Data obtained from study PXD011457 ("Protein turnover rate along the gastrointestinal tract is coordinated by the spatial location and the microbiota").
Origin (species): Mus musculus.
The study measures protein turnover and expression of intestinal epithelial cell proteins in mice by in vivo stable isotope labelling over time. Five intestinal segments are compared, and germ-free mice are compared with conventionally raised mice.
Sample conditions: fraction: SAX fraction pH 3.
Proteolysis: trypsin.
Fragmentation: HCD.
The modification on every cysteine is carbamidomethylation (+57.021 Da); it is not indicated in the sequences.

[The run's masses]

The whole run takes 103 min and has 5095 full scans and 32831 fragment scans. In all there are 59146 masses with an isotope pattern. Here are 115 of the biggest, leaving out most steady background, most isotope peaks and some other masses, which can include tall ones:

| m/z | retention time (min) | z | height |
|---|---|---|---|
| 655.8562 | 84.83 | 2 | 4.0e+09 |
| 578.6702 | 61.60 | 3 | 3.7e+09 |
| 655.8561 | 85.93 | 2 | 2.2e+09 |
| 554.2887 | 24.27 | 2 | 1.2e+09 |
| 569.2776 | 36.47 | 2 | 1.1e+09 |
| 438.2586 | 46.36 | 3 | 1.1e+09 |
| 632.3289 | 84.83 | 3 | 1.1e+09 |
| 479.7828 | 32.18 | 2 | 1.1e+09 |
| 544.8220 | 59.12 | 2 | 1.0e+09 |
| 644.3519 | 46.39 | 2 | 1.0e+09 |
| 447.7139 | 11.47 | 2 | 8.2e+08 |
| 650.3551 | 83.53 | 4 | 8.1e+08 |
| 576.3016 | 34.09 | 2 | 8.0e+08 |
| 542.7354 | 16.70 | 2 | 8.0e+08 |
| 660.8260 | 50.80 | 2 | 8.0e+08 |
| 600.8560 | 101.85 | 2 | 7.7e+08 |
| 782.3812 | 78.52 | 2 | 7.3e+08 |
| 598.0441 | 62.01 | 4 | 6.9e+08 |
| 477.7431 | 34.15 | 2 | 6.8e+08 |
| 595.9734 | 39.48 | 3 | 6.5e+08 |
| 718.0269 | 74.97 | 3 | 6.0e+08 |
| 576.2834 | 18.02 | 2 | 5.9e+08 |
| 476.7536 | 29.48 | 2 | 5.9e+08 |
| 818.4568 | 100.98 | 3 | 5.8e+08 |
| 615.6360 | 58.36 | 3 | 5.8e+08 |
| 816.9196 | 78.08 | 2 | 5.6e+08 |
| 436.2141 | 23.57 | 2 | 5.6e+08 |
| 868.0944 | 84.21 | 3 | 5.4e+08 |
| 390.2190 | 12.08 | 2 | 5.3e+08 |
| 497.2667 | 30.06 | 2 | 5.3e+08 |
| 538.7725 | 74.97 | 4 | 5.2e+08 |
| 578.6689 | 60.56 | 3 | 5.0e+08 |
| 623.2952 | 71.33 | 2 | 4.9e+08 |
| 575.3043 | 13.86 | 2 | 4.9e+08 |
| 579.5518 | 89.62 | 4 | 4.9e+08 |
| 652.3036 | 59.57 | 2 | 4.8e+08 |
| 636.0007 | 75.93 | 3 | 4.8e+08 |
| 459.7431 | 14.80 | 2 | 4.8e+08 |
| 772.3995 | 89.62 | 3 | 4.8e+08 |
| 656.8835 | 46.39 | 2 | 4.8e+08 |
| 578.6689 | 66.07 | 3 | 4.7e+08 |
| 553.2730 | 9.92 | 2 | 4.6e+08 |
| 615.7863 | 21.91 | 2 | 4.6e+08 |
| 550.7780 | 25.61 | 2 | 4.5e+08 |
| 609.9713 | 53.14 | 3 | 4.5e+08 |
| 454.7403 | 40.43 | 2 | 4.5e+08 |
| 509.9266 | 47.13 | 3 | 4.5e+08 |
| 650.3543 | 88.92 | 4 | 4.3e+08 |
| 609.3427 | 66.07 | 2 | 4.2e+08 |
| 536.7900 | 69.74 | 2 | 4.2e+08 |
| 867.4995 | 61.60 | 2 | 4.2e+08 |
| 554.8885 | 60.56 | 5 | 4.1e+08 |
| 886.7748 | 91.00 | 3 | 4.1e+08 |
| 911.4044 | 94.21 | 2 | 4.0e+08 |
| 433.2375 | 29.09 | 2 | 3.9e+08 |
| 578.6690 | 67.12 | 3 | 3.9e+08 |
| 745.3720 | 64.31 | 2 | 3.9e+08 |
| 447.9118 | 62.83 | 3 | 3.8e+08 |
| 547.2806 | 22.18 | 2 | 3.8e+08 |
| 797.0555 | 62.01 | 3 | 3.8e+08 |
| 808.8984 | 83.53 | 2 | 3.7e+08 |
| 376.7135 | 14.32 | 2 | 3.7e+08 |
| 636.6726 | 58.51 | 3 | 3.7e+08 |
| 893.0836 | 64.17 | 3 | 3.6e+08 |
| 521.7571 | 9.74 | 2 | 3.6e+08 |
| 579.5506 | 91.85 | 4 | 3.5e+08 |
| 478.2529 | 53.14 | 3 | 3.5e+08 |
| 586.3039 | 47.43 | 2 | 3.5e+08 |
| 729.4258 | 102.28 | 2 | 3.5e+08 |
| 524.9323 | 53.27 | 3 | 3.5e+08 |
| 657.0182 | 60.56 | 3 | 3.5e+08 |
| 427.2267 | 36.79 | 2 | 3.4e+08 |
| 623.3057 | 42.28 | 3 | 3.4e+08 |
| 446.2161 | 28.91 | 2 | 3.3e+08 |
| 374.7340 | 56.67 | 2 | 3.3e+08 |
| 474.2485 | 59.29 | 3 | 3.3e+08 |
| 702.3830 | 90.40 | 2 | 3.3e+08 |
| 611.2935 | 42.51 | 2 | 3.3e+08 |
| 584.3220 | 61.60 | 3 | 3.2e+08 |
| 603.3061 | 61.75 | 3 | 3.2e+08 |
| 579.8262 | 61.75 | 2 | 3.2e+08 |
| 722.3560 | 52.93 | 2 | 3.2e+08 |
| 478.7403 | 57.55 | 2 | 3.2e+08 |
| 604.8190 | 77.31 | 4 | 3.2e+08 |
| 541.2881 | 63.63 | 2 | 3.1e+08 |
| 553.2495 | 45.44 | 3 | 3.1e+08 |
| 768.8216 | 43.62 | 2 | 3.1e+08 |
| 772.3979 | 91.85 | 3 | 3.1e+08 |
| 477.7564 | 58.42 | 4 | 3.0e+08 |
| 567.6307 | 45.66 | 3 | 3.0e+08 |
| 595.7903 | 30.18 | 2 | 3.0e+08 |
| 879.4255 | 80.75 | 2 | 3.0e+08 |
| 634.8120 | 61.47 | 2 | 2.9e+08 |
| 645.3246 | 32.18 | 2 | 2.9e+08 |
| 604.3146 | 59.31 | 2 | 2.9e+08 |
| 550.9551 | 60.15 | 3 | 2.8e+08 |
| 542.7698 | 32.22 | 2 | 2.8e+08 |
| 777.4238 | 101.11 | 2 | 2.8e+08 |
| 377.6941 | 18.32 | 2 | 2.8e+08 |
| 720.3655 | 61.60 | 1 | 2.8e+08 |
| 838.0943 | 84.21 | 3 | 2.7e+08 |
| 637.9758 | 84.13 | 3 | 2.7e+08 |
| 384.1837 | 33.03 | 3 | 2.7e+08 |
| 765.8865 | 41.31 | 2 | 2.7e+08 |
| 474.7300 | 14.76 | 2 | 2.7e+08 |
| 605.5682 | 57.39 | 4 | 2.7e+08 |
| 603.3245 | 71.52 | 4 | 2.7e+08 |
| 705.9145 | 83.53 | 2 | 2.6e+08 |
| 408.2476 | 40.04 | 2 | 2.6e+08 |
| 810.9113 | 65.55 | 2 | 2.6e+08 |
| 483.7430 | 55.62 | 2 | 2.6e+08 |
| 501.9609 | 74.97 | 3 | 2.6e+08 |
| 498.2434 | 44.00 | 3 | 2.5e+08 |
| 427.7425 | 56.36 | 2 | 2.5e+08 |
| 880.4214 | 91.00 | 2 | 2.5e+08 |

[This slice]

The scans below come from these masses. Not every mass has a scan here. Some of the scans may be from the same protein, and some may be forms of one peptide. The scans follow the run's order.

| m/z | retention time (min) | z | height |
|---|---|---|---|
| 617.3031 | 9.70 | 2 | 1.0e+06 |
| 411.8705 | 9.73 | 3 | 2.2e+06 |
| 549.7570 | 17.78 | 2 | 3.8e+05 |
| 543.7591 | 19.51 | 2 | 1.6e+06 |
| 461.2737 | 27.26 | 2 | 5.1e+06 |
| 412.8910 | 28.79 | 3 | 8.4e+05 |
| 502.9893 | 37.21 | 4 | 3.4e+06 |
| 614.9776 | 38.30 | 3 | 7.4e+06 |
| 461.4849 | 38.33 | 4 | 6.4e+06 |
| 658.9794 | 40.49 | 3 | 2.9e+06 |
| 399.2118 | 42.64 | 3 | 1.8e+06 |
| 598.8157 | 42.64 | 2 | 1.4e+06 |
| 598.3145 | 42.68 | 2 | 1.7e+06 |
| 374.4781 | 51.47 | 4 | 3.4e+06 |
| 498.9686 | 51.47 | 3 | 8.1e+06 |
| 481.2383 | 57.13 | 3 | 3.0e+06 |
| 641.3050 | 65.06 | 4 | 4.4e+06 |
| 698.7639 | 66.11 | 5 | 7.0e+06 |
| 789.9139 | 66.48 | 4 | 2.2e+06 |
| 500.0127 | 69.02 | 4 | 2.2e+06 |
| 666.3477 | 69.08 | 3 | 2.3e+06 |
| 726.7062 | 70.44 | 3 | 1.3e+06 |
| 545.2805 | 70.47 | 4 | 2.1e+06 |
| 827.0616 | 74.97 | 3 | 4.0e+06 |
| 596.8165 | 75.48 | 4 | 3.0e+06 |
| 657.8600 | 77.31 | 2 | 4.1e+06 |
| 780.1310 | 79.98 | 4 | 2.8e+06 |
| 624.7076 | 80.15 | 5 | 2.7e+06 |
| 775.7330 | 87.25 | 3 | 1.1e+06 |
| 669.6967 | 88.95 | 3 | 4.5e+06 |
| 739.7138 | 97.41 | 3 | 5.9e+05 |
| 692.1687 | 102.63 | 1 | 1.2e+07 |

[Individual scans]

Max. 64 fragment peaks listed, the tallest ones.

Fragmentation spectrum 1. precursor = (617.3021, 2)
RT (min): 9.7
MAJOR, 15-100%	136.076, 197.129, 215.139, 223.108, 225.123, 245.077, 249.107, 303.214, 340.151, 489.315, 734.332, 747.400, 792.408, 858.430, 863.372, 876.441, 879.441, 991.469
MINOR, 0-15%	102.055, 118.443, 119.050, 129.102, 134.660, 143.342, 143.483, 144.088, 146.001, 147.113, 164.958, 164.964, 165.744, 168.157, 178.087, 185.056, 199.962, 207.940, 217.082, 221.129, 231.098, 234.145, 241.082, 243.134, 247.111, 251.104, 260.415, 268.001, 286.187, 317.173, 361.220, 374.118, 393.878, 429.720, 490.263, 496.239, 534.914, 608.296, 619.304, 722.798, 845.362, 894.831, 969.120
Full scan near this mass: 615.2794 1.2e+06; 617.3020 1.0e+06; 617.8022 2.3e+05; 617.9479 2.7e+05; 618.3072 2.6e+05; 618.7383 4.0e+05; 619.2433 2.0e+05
Assignments: 147.113 is y1 +K, 303.214 is y2 +R, 489.315 is y4 +SV, 747.400 is y6 +EE, 876.441 is y7 +E, 991.469 is y8 +D, 496.239 is y8++, 243.134 is b2 +EL, 129.102 is y1-H2O, 286.187 is y2-NH3, 858.430 is y7-H2O, 429.720 is y7-H2O++, 225.123 is b2-H2O, 340.151 is b3-H2O, 102.055 is a1, 215.139 is a2, 608.296 is prec-H2O++, 217.082 is internal-ES, 245.077 is internal-DE, 374.118 is internal-DEE
Interpretation: ELDEEESVRK (0.99)

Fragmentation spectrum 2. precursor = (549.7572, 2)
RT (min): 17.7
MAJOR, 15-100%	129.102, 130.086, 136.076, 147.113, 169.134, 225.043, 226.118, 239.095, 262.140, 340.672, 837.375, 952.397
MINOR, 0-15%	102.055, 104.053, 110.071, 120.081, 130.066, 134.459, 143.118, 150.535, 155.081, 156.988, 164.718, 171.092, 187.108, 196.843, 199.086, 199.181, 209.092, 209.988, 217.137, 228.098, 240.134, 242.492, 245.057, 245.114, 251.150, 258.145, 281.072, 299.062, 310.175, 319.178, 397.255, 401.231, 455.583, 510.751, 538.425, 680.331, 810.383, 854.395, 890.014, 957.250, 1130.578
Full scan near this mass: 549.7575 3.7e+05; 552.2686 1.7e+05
Assignments: 147.113 is y1 +K, 262.140 is y2 +D, 854.395 is y6, 401.231 is b3 +LMR, 837.375 is b6 +CFE, 952.397 is b7 +D, 129.102 is y1-H2O, 130.086 is y1-NH3, 245.114 is y2-NH3, 217.137 is a2, 102.055 is imm(E), 104.053 is imm(M), 120.081 is imm(F)
Interpretation: LMRCFEDK (0.65); else another sequence or form (0.35)

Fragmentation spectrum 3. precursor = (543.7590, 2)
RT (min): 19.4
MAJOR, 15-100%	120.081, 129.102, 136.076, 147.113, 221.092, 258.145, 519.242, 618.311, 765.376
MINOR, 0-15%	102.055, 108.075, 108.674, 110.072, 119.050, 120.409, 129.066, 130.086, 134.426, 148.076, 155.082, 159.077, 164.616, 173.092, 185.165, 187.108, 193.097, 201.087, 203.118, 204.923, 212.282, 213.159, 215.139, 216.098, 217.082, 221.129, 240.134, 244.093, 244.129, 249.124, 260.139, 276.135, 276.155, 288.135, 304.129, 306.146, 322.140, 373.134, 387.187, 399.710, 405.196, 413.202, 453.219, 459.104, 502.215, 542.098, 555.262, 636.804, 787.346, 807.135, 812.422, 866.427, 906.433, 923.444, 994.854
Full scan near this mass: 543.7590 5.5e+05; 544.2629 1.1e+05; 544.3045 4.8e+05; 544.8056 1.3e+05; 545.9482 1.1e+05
Assignments: 147.113 is y1 +K, 276.155 is y2 +E, 405.196 is y3 +E, 519.242 is y4 +N, 618.311 is y5 +V, 765.376 is y6 +F, 866.427 is y7 +T, 923.444 is y8 +G, 221.092 is b2 +YG, 322.140 is b3 +T, 129.102 is y1-H2O, 130.086 is y1-NH3, 258.145 is y2-H2O, 387.187 is y3-H2O, 502.215 is y4-NH3, 453.219 is y8-H2O++, 304.129 is b3-H2O, 193.097 is a2, 159.077 is internal-GT, 216.098 is internal-NE-CO, 221.129 is internal-TF-CO, 244.093 is internal-NE, 249.124 is internal-TF, 288.135 is internal-GTF-H2O, 306.146 is internal-GTF, 373.134 is internal-NEE, 102.055 is imm(E), 120.081 is imm(F), 136.076 is imm(Y)
Interpretation: YGTFVNEEK (0.99)

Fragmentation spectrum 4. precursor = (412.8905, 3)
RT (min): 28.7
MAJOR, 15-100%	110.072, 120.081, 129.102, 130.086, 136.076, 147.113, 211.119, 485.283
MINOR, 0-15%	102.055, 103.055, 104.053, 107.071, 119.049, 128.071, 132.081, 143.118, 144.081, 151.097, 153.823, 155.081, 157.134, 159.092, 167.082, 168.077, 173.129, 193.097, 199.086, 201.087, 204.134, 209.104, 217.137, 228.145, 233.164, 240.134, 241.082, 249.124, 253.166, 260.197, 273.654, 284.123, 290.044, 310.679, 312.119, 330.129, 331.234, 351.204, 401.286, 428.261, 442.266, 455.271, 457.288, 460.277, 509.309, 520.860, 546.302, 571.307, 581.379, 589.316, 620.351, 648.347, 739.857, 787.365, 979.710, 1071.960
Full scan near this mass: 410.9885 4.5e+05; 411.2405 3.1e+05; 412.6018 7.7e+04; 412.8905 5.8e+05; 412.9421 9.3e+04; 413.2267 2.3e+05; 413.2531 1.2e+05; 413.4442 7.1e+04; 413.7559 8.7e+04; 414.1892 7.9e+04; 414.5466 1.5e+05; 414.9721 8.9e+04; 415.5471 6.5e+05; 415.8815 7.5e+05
Assignments: 147.113 is y1 +K, 260.197 is y2 +L, 331.234 is y3 +A, 460.277 is y4 +E, 589.316 is y5 +E, 228.145 is b2 +AR, 428.261 is b4 +LS, 485.283 is b5 +G, 648.347 is b6 +Y, 129.102 is y1-H2O, 130.086 is y1-NH3, 442.266 is y4-H2O, 571.307 is y5-H2O, 211.119 is b2-NH3, 457.288 is a5, 620.351 is a6, 201.087 is internal-EA, 312.119 is internal-EEA-H2O, 330.129 is internal-EEA, 102.055 is imm(E), 136.076 is imm(Y)
Interpretation: ARLSGYEEALK (0.99)

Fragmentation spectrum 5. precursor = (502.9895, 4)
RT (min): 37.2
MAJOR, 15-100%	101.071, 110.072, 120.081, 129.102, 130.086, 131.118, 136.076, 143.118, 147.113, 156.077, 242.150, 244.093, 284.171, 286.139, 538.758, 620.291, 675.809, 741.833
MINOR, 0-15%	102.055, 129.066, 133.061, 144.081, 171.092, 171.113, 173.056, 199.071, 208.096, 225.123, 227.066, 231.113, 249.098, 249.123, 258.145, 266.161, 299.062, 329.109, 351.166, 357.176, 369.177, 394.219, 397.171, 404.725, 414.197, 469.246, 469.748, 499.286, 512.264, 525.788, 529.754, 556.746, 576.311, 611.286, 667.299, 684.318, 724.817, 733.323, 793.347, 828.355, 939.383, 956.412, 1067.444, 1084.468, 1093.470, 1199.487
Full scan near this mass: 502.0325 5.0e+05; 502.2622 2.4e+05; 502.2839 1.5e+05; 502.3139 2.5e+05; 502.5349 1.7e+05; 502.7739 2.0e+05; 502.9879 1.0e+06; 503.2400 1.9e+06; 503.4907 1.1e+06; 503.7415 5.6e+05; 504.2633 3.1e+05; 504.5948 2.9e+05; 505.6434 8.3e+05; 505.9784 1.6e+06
Assignments: 147.113 is y1 +K, 284.171 is y2 +H, 538.758 is y8++, 620.291 is y9++ +Y, 684.318 is y10++ +Q, 741.833 is y11++ +D, 242.150 is b2 +LQ, 357.176 is b3 +D, 414.197 is b4 +G, 129.102 is y1-H2O, 130.086 is y1-NH3, 266.161 is y2-H2O, 394.219 is y3-H2O, 529.754 is y8-H2O++, 675.809 is y10-NH3++, 733.323 is y11-NH3++, 225.123 is b2-NH3, 397.171 is b4-NH3, 143.118 is internal-GL-CO, 171.113 is internal-GL, 173.056 is internal-DG, 244.093 is internal-QD, 286.139 is internal-DGL, 101.071 is imm(Q), 102.055 is imm(E), 110.072 is imm(H), 136.076 is imm(Y)
Interpretation: LQDGLDQYERYSEQHK (0.99)

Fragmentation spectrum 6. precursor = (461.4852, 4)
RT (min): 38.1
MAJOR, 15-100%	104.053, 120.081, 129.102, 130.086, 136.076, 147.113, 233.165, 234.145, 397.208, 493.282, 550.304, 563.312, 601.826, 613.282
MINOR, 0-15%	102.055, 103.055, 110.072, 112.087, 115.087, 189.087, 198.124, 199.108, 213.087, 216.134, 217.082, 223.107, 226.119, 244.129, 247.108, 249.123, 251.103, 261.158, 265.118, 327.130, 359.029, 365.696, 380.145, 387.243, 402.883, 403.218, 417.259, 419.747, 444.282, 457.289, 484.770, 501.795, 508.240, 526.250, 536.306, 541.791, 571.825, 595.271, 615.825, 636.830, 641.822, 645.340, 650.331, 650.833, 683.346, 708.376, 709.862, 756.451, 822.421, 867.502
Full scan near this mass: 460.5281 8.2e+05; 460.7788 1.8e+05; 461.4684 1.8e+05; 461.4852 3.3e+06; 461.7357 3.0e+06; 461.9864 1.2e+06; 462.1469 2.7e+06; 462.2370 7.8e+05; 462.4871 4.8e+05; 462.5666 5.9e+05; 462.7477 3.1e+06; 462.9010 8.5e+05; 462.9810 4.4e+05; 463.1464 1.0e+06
Assignments: 147.113 is y1 +K, 234.145 is y2 +S, 397.208 is y3 +Y, 199.108 is y3++, 526.250 is y4 +E, 613.282 is y5 +S, 261.158 is b2 +FL, 417.259 is b3 +R, 387.243 is b6++ +SIR, 493.282 is b8++ +PD, 550.304 is b9++ +N, 615.825 is b10++ +M, 129.102 is y1-H2O, 130.086 is y1-NH3, 216.134 is y2-H2O, 508.240 is y4-H2O, 595.271 is y5-H2O, 756.451 is b6-NH3, 484.770 is b8-NH3++, 541.791 is b9-NH3++, 650.331 is b11-H2O++, 233.165 is a2, 189.087 is internal-SE-CO, 213.087 is internal-PD, 217.082 is internal-SE, 223.107 is internal-YS-CO, 251.103 is internal-YS, 327.130 is internal-PDN, 380.145 is internal-SEY, 102.055 is imm(E), 104.053 is imm(M), 112.087 is imm(R-NH3), 120.081 is imm(F), 136.076 is imm(Y), 650.833 is b11-H2O++ isotope
Interpretation: FLRSIRPDNMSEYSK (0.99)

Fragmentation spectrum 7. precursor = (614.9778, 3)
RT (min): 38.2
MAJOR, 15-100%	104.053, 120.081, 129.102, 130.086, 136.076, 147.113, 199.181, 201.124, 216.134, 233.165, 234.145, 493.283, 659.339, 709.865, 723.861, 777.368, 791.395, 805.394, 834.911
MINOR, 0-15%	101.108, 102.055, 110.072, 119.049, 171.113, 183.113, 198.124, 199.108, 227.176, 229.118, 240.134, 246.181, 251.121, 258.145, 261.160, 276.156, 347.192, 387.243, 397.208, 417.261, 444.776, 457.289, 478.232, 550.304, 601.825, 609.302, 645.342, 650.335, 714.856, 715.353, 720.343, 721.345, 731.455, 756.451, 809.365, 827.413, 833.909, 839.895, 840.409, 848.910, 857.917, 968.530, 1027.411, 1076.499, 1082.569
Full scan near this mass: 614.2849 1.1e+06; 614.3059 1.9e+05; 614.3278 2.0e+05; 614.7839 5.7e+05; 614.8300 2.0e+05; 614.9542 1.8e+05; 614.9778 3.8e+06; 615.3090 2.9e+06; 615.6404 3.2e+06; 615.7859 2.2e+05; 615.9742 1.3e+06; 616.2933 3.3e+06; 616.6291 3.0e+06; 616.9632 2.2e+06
The same neutral mass as scan 6, at another charge and at about the same time. Shared peaks include scan 6's b3, b6++, b8++, b9++, y1, y2, y3 and y3++.
Assignments: 147.113 is y1 +K, 234.145 is y2 +S, 397.208 is y3 +Y, 199.108 is y3++, 261.160 is b2 +FL, 417.261 is b3 +R, 387.243 is b6++ +SIR, 493.283 is b8++ +PD, 550.304 is b9++ +N, 659.339 is b11++ +MS, 723.861 is b12++ +E, 805.394 is b13++ +Y, 848.910 is b14++ +S, 129.102 is y1-H2O, 130.086 is y1-NH3, 216.134 is y2-H2O, 756.451 is b6-NH3, 968.530 is b8-NH3, 1082.569 is b9-NH3, 650.335 is b11-H2O++, 714.856 is b12-H2O++, 715.353 is b12-NH3++, 233.165 is a2, 609.302 is prec-NH3+++, 183.113 is internal-SI-H2O, 201.124 is internal-SI, 101.108 is imm(K), 102.055 is imm(E), 104.053 is imm(M), 120.081 is imm(F), 136.076 is imm(Y)
Interpretation: FLRSIRPDNMSEYSK (0.99)

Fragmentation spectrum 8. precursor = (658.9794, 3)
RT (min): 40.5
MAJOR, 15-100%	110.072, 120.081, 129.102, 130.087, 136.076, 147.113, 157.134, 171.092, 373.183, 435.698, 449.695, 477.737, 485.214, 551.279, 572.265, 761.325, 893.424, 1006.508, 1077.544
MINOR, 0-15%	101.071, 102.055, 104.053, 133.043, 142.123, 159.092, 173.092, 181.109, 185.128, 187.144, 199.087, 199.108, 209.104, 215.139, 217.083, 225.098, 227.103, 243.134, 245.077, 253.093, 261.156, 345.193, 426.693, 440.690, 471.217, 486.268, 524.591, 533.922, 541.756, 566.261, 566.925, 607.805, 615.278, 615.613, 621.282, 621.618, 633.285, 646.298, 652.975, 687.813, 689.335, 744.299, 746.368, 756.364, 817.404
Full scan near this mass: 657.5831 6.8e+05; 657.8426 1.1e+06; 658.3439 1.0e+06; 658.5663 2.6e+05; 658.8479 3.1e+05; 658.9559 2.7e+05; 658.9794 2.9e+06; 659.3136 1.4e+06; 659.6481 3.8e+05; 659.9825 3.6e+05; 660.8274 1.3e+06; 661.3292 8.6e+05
Assignments: 756.364 is y6, 893.424 is y7 +H, 1006.508 is y8 +L, 1077.544 is y9 +A, 607.805 is y10++ +H, 373.183 is b3 +RTD, 486.268 is b4 +L, 646.298 is b5 +C, 761.325 is b6 +D, 449.695 is b7++ +H, 485.214 is b8++ +A, 541.756 is b9++ +L, 243.134 is y2-H2O, 744.299 is b6-NH3, 440.690 is b7-H2O++, 652.975 is prec-H2O+++, 157.134 is internal-AL-CO, 181.109 is internal-HA-CO, 185.128 is internal-AL, 209.104 is internal-HA, 217.083 is internal-TD, 225.098 is internal-SH, 245.077 is internal-DE, 253.093 is internal-DH, 102.055 is imm(E), 110.072 is imm(H), 133.043 is imm(C(cam))
Interpretation: RTDLCDHALHRSHDEL (0.99)

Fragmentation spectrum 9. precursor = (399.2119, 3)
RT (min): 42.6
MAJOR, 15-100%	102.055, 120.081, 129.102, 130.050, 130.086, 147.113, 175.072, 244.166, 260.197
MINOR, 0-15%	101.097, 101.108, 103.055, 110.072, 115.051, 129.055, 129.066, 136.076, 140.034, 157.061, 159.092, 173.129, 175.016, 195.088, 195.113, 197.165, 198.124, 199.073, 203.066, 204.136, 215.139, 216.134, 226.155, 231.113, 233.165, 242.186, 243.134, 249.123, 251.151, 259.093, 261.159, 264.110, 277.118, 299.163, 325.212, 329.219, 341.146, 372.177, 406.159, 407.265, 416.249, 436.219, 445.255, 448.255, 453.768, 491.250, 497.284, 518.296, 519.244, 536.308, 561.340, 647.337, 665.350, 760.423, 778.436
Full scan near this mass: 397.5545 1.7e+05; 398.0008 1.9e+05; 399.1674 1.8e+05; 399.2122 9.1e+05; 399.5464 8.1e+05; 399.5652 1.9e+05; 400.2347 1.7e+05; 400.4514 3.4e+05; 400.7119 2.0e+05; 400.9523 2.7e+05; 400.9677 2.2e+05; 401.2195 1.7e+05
Assignments: 147.113 is y1 +K, 260.197 is y2 +I, 407.265 is y3 +F, 204.136 is y3++, 536.308 is y4 +E, 665.350 is y5 +E, 778.436 is y6 +L, 453.768 is y7++ +K, 497.284 is y8++ +S, 203.066 is b2 +DS, 129.102 is y1-H2O, 130.086 is y1-NH3, 242.186 is y2-H2O, 518.296 is y4-H2O, 647.337 is y5-H2O, 760.423 is y6-H2O, 445.255 is y7-NH3++, 175.072 is a2, 329.219 is internal-SKL, 372.177 is internal-LEE, 406.159 is internal-EEF, 416.249 is internal-SSKL, 519.244 is internal-LEEF, 101.108 is imm(K), 102.055 is imm(E), 120.081 is imm(F)
Interpretation: DSSKLEEFIK (0.99)

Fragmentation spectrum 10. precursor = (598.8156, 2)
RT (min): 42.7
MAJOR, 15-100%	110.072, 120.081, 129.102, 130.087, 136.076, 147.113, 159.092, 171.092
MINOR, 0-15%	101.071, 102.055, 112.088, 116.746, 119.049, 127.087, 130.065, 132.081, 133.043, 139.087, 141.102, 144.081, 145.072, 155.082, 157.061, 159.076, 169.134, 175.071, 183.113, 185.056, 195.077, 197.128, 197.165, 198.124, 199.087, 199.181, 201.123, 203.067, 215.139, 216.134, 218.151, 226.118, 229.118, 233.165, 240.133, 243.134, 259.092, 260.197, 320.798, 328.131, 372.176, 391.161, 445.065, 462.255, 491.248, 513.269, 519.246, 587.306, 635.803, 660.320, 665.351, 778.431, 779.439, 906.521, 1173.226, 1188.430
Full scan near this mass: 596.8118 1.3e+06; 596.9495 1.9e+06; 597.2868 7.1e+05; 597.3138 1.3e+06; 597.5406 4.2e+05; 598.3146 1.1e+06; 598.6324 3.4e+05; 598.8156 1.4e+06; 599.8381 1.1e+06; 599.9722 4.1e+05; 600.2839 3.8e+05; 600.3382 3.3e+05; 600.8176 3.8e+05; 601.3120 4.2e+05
Assignments: 147.113 is y1 +K, 260.197 is y2 +I, 665.351 is y5 +EEF, 778.431 is y6 +L, 203.067 is b2 +DS, 660.320 is b6, 129.102 is y1-H2O, 130.087 is y1-NH3, 185.056 is b2-H2O, 513.269 is b5-H2O, 175.071 is a2, 372.176 is internal-LEE, 519.246 is internal-LEEF, 102.055 is imm(E), 120.081 is imm(F), 779.439 is y6 isotope
Interpretation: DSSKLEEFIK via the M+1 peak (0.99)

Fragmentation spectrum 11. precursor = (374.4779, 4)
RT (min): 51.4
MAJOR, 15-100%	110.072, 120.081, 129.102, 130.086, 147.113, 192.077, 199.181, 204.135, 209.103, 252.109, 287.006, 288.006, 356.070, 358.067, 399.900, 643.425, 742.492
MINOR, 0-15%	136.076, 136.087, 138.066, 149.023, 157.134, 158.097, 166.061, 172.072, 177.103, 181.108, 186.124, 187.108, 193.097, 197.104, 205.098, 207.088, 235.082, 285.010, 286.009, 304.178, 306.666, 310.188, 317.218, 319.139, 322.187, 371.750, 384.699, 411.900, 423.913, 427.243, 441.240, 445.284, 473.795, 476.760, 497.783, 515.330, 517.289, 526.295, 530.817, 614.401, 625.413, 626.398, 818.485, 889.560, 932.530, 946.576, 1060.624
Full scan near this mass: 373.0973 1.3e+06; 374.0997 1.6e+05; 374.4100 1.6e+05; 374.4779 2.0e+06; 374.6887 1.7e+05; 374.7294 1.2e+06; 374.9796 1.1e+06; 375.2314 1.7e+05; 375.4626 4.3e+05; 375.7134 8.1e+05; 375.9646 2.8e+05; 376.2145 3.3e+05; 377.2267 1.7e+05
Assignments: 147.113 is y1 +K, 204.135 is y2 +G, 317.218 is y3 +I, 643.425 is y6 +GRL, 742.492 is y7 +V, 371.750 is y7++, 889.560 is y8 +F, 445.284 is y8++, 946.576 is y9 +G, 473.795 is y9++, 1060.624 is y10 +N, 530.817 is y10++, 399.900 is y11+++ +H, 129.102 is y1-H2O, 130.086 is y1-NH3, 186.124 is y2-H2O, 187.108 is y2-NH3, 626.398 is y6-NH3, 199.181 is a2, 172.072 is internal-NG, 177.103 is internal-GF-CO, 181.108 is internal-AH-CO, 205.098 is internal-GF, 209.103 is internal-AH, 252.109 is internal-HN, 319.139 is internal-NGF, 322.187 is internal-LAH, 110.072 is imm(H), 120.081 is imm(F)
Interpretation: ILAHNGFVGRLIGK (0.99)

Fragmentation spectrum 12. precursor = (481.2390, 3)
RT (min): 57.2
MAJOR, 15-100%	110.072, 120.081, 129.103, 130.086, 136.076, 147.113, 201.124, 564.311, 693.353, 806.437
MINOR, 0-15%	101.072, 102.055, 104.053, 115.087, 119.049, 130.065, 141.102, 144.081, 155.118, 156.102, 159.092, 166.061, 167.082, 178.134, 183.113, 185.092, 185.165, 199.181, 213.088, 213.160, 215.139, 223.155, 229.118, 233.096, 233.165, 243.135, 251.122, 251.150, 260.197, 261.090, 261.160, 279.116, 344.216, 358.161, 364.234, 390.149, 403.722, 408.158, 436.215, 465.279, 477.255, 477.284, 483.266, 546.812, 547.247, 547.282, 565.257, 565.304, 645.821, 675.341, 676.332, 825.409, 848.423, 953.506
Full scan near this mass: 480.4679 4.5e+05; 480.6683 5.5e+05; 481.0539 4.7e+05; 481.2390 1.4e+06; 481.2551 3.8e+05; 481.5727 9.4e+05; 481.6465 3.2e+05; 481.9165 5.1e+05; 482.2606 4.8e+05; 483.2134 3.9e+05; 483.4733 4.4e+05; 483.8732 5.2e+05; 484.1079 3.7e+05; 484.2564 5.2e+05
Assignments: 147.113 is y1 +K, 564.311 is y5, 693.353 is y6 +E, 806.437 is y7 +L, 403.722 is y7++, 953.506 is y8 +F, 477.255 is y8++, 229.118 is b2 +DI, 358.161 is b3 +E, 129.103 is y1-H2O, 130.086 is y1-NH3, 547.282 is y5-NH3, 675.341 is y6-H2O, 676.332 is y6-NH3, 201.124 is a2, 215.139 is internal-IE-CO, 233.096 is internal-EM-CO, 233.165 is internal-FL-CO, 243.135 is internal-IE, 251.122 is internal-MF-CO, 261.090 is internal-EM, 261.160 is internal-FL, 279.116 is internal-MF, 390.149 is internal-EMF-H2O, 408.158 is internal-EMF, 102.055 is imm(E), 104.053 is imm(M), 120.081 is imm(F)
Interpretation: DIEMFLESSRSK (0.99)

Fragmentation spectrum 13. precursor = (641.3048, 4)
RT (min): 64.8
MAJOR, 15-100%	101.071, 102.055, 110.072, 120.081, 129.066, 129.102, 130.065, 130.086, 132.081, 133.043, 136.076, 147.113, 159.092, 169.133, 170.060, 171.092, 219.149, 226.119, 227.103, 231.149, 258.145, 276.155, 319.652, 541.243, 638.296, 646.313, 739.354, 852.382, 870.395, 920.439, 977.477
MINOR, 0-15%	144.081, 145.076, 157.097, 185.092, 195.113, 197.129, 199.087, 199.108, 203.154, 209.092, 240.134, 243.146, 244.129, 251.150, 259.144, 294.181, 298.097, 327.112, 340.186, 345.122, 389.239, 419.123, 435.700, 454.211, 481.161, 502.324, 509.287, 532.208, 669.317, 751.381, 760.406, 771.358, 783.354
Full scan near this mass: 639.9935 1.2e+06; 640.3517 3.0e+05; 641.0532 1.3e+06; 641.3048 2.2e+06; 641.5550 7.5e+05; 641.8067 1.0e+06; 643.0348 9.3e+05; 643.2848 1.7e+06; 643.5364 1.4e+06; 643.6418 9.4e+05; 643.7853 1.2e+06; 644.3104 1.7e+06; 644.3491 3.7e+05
Assignments: no assignments
Interpretation: no confident match

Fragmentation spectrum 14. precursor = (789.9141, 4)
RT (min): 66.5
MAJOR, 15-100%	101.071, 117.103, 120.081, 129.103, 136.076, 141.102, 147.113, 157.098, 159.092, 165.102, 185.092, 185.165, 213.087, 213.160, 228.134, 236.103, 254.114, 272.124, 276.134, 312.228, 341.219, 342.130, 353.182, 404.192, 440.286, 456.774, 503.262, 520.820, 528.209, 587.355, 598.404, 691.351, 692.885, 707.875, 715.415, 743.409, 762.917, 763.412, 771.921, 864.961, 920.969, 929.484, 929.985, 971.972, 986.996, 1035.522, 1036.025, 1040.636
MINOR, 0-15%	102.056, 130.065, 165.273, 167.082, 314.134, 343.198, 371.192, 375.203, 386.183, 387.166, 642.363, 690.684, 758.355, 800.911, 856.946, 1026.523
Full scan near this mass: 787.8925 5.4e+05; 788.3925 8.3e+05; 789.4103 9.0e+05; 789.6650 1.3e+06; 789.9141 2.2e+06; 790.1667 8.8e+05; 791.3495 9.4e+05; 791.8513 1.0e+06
Assignments: no assignments
Interpretation: unassigned

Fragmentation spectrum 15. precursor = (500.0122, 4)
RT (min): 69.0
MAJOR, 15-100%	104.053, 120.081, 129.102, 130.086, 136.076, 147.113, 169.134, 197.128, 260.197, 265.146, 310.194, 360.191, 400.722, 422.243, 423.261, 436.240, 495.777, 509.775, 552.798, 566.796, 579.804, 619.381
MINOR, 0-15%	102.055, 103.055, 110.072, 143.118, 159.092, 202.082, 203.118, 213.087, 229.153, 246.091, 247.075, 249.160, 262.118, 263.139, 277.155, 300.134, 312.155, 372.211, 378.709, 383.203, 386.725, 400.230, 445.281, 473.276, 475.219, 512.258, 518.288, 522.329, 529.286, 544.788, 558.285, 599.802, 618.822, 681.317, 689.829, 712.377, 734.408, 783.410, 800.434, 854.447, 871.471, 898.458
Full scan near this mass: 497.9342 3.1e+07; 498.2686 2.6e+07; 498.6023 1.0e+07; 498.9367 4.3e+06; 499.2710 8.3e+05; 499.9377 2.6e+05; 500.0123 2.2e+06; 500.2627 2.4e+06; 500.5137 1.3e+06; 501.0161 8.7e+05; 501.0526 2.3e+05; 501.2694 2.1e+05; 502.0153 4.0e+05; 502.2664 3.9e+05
Assignments: 147.113 is y1 +K, 260.197 is y2 +L, 423.261 is y3 +Y, 522.329 is y4 +V, 619.381 is y5 +P, 310.194 is y5++, 734.408 is y6 +D, 529.286 is b4, 265.146 is b4++, 372.211 is b6++ +LT, 800.434 is b7 +G, 400.722 is b7++, 871.471 is b8 +A, 436.240 is b8++, 509.775 is b9++ +F, 566.796 is b10++ +N, 689.829 is b12++ +MD, 129.102 is y1-H2O, 130.086 is y1-NH3, 512.258 is b4-NH3, 783.410 is b7-NH3, 854.447 is b8-NH3, 558.285 is b10-NH3++, 681.317 is b12-NH3++, 169.134 is internal-PV-CO, 197.128 is internal-PV, 213.087 is internal-DP, 246.091 is internal-NM, 247.075 is internal-MD, 249.160 is internal-YL-CO, 262.118 is internal-FN, 263.139 is internal-VY, 277.155 is internal-YL, 312.155 is internal-DPV, 360.191 is internal-PVY, 473.276 is internal-PVYL, 475.219 is internal-DPVY, 104.053 is imm(M), 120.081 is imm(F), 136.076 is imm(Y)
Interpretation: RRTDLTGAFNMDPVYLK (0.99)

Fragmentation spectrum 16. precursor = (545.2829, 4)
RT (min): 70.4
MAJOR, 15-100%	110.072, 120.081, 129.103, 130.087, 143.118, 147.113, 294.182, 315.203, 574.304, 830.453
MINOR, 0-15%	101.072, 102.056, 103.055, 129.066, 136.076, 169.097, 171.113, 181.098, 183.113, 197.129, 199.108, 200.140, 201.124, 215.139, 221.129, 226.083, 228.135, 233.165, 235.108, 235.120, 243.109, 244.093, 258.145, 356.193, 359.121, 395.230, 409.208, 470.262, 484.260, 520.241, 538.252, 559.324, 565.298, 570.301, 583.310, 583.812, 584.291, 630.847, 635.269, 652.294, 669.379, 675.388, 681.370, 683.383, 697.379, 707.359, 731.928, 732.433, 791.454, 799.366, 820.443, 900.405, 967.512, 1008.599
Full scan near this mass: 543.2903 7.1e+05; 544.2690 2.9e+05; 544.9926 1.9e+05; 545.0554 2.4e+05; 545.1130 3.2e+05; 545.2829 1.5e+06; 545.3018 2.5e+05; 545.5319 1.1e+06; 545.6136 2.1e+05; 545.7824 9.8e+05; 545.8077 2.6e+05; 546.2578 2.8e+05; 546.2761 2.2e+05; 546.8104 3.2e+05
Assignments: 147.113 is y1 +K, 294.182 is y2 +F, 409.208 is y3 +D, 538.252 is y4 +E, 652.294 is y5 +N, 799.366 is y6 +F, 900.405 is y7 +T, 830.453 is b7, 967.512 is b8 +H, 484.260 is b8++, 583.310 is b10++ +PT, 129.103 is y1-H2O, 130.087 is y1-NH3, 520.241 is y4-H2O, 635.269 is y5-NH3, 574.304 is b10-H2O++, 630.847 is b11-H2O++, 681.370 is b12-H2O++, 233.165 is a2, 171.113 is internal-PT-CO, 181.098 is internal-PT-H2O, 197.129 is internal-TL-H2O, 199.108 is internal-PT, 200.140 is internal-LN-CO, 215.139 is internal-TL, 226.083 is internal-NE-H2O, 228.135 is internal-LN, 235.120 is internal-HP, 244.093 is internal-NE, 359.121 is internal-NED, 102.056 is imm(E), 110.072 is imm(H), 120.081 is imm(F), 583.812 is b10++ isotope
Interpretation: FLNRIADHPTLTFNEDFK (0.99)

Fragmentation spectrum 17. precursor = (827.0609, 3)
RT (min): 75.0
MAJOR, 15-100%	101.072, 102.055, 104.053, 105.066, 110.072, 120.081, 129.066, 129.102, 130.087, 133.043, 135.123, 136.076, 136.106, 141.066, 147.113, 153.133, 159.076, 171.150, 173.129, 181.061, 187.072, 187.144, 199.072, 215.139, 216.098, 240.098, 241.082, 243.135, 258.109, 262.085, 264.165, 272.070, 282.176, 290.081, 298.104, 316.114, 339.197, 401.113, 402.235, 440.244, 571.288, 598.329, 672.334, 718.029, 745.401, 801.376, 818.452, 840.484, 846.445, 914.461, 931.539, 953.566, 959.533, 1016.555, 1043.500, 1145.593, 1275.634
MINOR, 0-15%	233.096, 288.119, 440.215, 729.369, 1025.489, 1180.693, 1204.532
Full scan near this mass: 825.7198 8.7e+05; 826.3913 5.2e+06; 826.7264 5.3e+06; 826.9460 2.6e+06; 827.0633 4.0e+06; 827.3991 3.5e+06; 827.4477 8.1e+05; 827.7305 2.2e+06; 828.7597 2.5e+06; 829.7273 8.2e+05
Assignments: no assignments
Interpretation: unidentified

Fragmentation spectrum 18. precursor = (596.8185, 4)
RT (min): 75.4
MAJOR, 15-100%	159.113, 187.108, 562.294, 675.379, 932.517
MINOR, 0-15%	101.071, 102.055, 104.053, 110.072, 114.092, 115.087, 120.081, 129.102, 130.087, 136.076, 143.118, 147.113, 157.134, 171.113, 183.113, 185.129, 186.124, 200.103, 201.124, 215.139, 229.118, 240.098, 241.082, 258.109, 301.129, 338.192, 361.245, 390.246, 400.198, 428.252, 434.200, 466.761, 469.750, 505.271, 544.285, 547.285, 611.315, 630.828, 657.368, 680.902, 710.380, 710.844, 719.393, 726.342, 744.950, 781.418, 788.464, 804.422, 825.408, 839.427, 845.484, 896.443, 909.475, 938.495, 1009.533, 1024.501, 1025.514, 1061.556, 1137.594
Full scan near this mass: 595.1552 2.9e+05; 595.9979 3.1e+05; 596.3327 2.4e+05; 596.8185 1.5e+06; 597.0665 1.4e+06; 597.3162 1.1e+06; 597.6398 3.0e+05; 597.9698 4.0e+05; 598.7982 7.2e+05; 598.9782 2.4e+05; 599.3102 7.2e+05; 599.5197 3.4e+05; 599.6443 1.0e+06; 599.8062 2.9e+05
Assignments: 147.113 is y1 +K, 390.246 is y3 +RS, 505.271 is y4 +D, 562.294 is y5 +G, 675.379 is y6 +L, 338.192 is y6++, 788.464 is y7 +I, 845.484 is y8 +G, 932.517 is y9 +S, 466.761 is y9++, 1061.556 is y10 +E, 630.828 is y12++ +AQ, 187.108 is b2 +SV, 129.102 is y1-H2O, 130.087 is y1-NH3, 544.285 is y5-H2O, 657.368 is y6-H2O, 159.113 is a2, 143.118 is internal-VA-CO, 171.113 is internal-VA, 200.103 is internal-AQ, 201.124 is internal-ID-CO, 229.118 is internal-ID, 240.098 is internal-QE-H2O, 258.109 is internal-QE, 101.071 is imm(Q), 102.055 is imm(E)
Interpretation: SVIDLRPEDVAQESGILGDRSK (0.99)

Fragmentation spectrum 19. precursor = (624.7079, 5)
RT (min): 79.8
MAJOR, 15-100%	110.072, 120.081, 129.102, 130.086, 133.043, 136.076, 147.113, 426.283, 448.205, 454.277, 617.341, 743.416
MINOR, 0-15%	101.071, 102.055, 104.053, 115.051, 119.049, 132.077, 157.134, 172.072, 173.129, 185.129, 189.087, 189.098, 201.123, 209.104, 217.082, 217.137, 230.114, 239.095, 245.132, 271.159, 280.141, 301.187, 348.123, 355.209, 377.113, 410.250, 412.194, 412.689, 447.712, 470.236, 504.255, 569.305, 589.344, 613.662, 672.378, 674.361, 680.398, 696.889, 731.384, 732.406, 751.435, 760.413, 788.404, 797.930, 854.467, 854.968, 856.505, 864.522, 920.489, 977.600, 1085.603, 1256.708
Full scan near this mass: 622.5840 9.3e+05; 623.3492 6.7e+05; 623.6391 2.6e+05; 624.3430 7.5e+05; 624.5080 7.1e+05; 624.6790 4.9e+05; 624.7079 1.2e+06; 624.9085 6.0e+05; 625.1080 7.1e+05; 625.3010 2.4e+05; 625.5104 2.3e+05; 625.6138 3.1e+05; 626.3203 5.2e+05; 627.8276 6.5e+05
Assignments: 147.113 is y1 +K, 301.187 is y3 +PG, 672.378 is y6 +NRT, 743.416 is y7 +A, 856.505 is y8 +L, 1085.603 is y10 +TQ, 696.889 is y13++ +HAV, 732.406 is y14++ +A, 797.930 is y15++ +M, 854.467 is y16++ +L, 613.662 is y17+++ +M, 470.236 is b4, 569.305 is b5 +V, 129.102 is y1-H2O, 130.086 is y1-NH3, 271.159 is y5-NH3++, 172.072 is internal-GGG, 280.141 is internal-AHA, 348.123 is internal-SEM, 355.209 is internal-PRT, 377.113 is internal-CSE, 454.277 is internal-PRTV, 617.341 is internal-PRTVY, 674.361 is internal-PRTVYG, 101.071 is imm(Q), 102.055 is imm(E), 104.053 is imm(M), 110.072 is imm(H), 133.043 is imm(C(cam)), 136.076 is imm(Y), 854.968 is y16++ isotope
Interpretation: DPRTVYGGGCSEMLMAHAVTQLANRTPGK via the M+2 peak (0.90)

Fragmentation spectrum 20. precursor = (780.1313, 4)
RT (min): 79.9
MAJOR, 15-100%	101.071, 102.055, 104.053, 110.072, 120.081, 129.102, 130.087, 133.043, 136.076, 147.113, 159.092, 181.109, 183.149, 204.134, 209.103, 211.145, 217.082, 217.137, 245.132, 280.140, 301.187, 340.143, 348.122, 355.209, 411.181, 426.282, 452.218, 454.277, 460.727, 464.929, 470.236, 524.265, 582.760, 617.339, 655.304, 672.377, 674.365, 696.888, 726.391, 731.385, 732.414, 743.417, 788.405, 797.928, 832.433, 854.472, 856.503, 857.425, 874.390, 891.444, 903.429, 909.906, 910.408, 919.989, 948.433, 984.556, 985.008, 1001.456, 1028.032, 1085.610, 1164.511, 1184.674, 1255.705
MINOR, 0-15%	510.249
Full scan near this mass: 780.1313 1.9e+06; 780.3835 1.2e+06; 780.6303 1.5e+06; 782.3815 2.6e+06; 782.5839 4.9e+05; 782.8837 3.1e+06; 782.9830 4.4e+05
Assignments: 147.113 is y1 +K, 204.134 is y2 +G, 301.187 is y3 +P, 672.377 is y6 +NRT, 743.417 is y7 +A, 856.503 is y8 +L, 984.556 is y9 +Q, 1085.610 is y10 +T, 1184.674 is y11 +V, 1255.705 is y12 +A, 696.888 is y13++ +H, 464.929 is y13+++, 732.414 is y14++ +A, 797.928 is y15++ +M, 854.472 is y16++ +L, 919.989 is y17++ +M, 1028.032 is y19++ +SE, 470.236 is b4, 903.429 is b9, 452.218 is b9++, 129.102 is y1-H2O, 130.087 is y1-NH3, 726.391 is y7-NH3, 181.109 is internal-AH-CO, 209.103 is internal-AH, 217.082 is internal-SE, 217.137 is internal-ML-CO, 245.132 is internal-ML, 280.140 is internal-AHA, 340.143 is internal-MAH, 348.122 is internal-SEM, 355.209 is internal-PRT, 411.181 is internal-MAHA, 454.277 is internal-PRTV, 617.339 is internal-PRTVY, 674.365 is internal-PRTVYG, 101.071 is imm(Q), 102.055 is imm(E), 104.053 is imm(M), 110.072 is imm(H), 133.043 is imm(C(cam)), 136.076 is imm(Y)
Interpretation: DPRTVYGGGCSEMLMAHAVTQLANRTPGK (0.99)

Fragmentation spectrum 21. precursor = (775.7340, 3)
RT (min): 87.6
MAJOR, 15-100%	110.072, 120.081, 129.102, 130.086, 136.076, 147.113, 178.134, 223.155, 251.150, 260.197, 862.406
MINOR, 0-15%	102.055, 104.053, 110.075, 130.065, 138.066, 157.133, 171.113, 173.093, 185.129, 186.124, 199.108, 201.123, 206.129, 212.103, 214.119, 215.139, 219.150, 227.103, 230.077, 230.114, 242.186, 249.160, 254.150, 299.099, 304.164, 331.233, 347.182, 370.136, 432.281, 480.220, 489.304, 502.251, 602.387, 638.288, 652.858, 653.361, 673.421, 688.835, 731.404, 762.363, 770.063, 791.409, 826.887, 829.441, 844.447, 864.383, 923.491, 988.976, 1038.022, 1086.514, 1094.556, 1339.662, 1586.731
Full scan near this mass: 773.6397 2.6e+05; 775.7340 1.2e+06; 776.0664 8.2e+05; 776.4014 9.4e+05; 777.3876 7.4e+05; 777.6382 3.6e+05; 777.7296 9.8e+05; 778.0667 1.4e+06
Assignments: 147.113 is y1 +K, 260.197 is y2 +L, 331.233 is y3 +A, 432.281 is y4 +T, 489.304 is y5 +G, 602.387 is y6 +L, 673.421 is y7 +A, 731.404 is y14++, 844.447 is y16++ +PE, 923.491 is y18++ +SA, 1038.022 is y20++ +ND, 1094.556 is y21++ +I, 251.150 is b2 +HI, 480.220 is b4 +ND, 638.288 is b6 +SA, 864.383 is b8 +PE, 688.835 is b13++, 762.363 is b14++ +F, 826.887 is b15++ +E, 862.406 is b16++ +A, 129.102 is y1-H2O, 130.086 is y1-NH3, 242.186 is y2-H2O, 347.182 is b3-H2O, 988.976 is b19-H2O++, 223.155 is a2, 770.063 is prec-NH3+++, 157.133 is internal-AL-CO, 171.113 is internal-LG, 173.093 is internal-TA, 185.129 is internal-AL, 199.108 is internal-PE-CO, 212.103 is internal-GTA-H2O, 227.103 is internal-PE, 230.077 is internal-ND, 230.114 is internal-GTA, 102.055 is imm(E), 110.072 is imm(H), 120.081 is imm(F)
Interpretation: HINDSAPEVRDAAFEALGTALK (0.99)

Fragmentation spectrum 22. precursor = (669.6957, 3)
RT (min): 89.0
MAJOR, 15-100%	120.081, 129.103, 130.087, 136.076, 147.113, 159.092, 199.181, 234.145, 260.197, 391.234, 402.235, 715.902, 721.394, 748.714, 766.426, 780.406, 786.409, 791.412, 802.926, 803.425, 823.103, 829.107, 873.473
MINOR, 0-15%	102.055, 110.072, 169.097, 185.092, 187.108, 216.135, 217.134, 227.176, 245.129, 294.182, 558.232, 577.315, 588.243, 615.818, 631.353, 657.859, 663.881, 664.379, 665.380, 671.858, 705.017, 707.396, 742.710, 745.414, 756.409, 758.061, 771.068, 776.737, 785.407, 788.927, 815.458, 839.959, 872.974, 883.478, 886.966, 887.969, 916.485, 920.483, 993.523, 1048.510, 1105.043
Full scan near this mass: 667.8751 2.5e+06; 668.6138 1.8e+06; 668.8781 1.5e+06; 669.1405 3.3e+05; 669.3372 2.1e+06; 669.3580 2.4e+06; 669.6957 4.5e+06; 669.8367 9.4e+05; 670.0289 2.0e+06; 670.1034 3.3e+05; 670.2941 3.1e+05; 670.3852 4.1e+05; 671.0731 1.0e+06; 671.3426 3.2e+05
Assignments: 147.113 is y1 +K, 234.145 is y2 +S, 402.235 is y4 +PA, 671.858 is b11++, 721.394 is b12++ +V, 802.926 is b13++ +Y, 886.966 is b15++ +PA, 129.103 is y1-H2O, 130.087 is y1-NH3, 216.135 is y2-H2O, 887.969 is y15-NH3++, 187.108 is a2, 136.076 is imm(Y), 803.425 is b13++ isotope
Interpretation: DVRAILNRMCLVYPASK via the M+1 peak (0.90)

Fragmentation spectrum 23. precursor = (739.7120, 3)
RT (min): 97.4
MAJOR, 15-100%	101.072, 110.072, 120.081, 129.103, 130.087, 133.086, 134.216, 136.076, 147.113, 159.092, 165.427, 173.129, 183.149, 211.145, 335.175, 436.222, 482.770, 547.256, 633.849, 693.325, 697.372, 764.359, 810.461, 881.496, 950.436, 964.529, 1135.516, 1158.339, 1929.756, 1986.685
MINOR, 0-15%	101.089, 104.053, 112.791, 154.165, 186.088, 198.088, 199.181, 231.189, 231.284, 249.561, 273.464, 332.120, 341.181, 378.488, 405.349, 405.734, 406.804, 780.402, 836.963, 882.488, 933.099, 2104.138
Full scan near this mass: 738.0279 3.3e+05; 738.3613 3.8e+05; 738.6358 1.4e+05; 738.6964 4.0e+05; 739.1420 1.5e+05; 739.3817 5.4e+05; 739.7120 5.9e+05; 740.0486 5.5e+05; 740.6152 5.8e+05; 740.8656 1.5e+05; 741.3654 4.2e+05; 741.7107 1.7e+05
Assignments: 147.113 is y1 +K, 335.175 is y3 +GM, 436.222 is y4 +T, 693.325 is y6 +EQ, 764.359 is y7 +A, 950.436 is y8 +W, 1135.516 is y10 +NA, 697.372 is b7, 810.461 is b8 +L, 405.734 is b8++, 881.496 is b9 +A, 633.849 is b13++, 129.103 is y1-H2O, 130.087 is y1-NH3, 547.256 is y5-NH3, 964.529 is b10-H2O, 482.770 is b10-H2O++, 186.088 is internal-NA, 101.072 is imm(Q), 104.053 is imm(M), 159.092 is imm(W)
Interpretation: NNVRAAALATVNAWAEQTGMK via the M+1 peak (0.99)

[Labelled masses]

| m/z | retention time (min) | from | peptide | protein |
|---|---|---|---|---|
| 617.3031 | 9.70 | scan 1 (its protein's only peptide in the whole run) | ELDEEESVRK | Kifbp (rests on one peptide) |
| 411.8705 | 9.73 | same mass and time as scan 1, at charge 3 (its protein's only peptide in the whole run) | ELDEEESVRK | Kifbp (rests on one peptide) |
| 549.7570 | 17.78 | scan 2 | LMRCFEDK (uncertain) | Cpsf2, if the peptide is right |
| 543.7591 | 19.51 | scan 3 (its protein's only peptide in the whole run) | YGTFVNEEK | Nbn (rests on one peptide) |
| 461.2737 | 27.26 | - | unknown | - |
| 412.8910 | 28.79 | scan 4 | ARLSGYEEALK | Ckap5 |
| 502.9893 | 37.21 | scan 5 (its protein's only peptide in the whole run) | LQDGLDQYERYSEQHK | Armh3 (rests on one peptide) |
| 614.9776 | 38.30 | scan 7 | FLRSIRPDNMSEYSK | Hdac1 (or a close relative) |
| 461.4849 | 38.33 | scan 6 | FLRSIRPDNMSEYSK | Hdac1 (or a close relative) |
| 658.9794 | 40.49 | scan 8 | RTDLCDHALHRSHDEL | Cnpy2 |
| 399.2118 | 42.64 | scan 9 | DSSKLEEFIK | Vps11 |
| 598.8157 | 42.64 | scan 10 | DSSKLEEFIK via the M+1 peak | Vps11 |
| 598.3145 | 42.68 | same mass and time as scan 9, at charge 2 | DSSKLEEFIK | Vps11 |
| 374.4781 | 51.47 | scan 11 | ILAHNGFVGRLIGK | Igf2bp2 |
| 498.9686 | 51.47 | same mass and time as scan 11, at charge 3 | ILAHNGFVGRLIGK | Igf2bp2 |
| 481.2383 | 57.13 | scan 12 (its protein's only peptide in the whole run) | DIEMFLESSRSK | Strip1 (rests on one peptide) |
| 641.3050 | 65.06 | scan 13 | unknown | - |
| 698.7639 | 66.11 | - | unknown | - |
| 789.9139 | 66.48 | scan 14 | unknown | - |
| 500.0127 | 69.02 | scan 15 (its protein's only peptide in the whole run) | RRTDLTGAFNMDPVYLK | Ddc (rests on one peptide) |
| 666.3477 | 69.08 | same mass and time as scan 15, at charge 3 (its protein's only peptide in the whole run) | RRTDLTGAFNMDPVYLK | Ddc (rests on one peptide) |
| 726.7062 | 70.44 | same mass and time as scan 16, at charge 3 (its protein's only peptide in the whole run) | FLNRIADHPTLTFNEDFK | Snx7 (rests on one peptide) |
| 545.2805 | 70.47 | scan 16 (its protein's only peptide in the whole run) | FLNRIADHPTLTFNEDFK | Snx7 (rests on one peptide) |
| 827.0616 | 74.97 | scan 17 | unknown | - |
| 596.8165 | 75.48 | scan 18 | SVIDLRPEDVAQESGILGDRSK | Sytl4 |
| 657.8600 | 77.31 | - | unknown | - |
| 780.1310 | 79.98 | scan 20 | DPRTVYGGGCSEMLMAHAVTQLANRTPGK | Cct2 |
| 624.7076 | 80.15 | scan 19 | DPRTVYGGGCSEMLMAHAVTQLANRTPGK via the M+2 peak | Cct2 |
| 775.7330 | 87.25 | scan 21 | HINDSAPEVRDAAFEALGTALK | Ckap5 |
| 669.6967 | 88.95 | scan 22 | DVRAILNRMCLVYPASK via the M+1 peak | Ckap5 |
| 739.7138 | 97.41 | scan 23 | NNVRAAALATVNAWAEQTGMK via the M+1 peak | Ckap5 |
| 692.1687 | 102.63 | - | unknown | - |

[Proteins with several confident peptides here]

- Scans 4, 21, 22 and 23: 4 peptides of Cytoskeleton-associated protein 5 (Ckap5, A2AGT5). These scans cover residues 23-33, 447-468, 955-975 and 1308-1324 of its 2032 residues.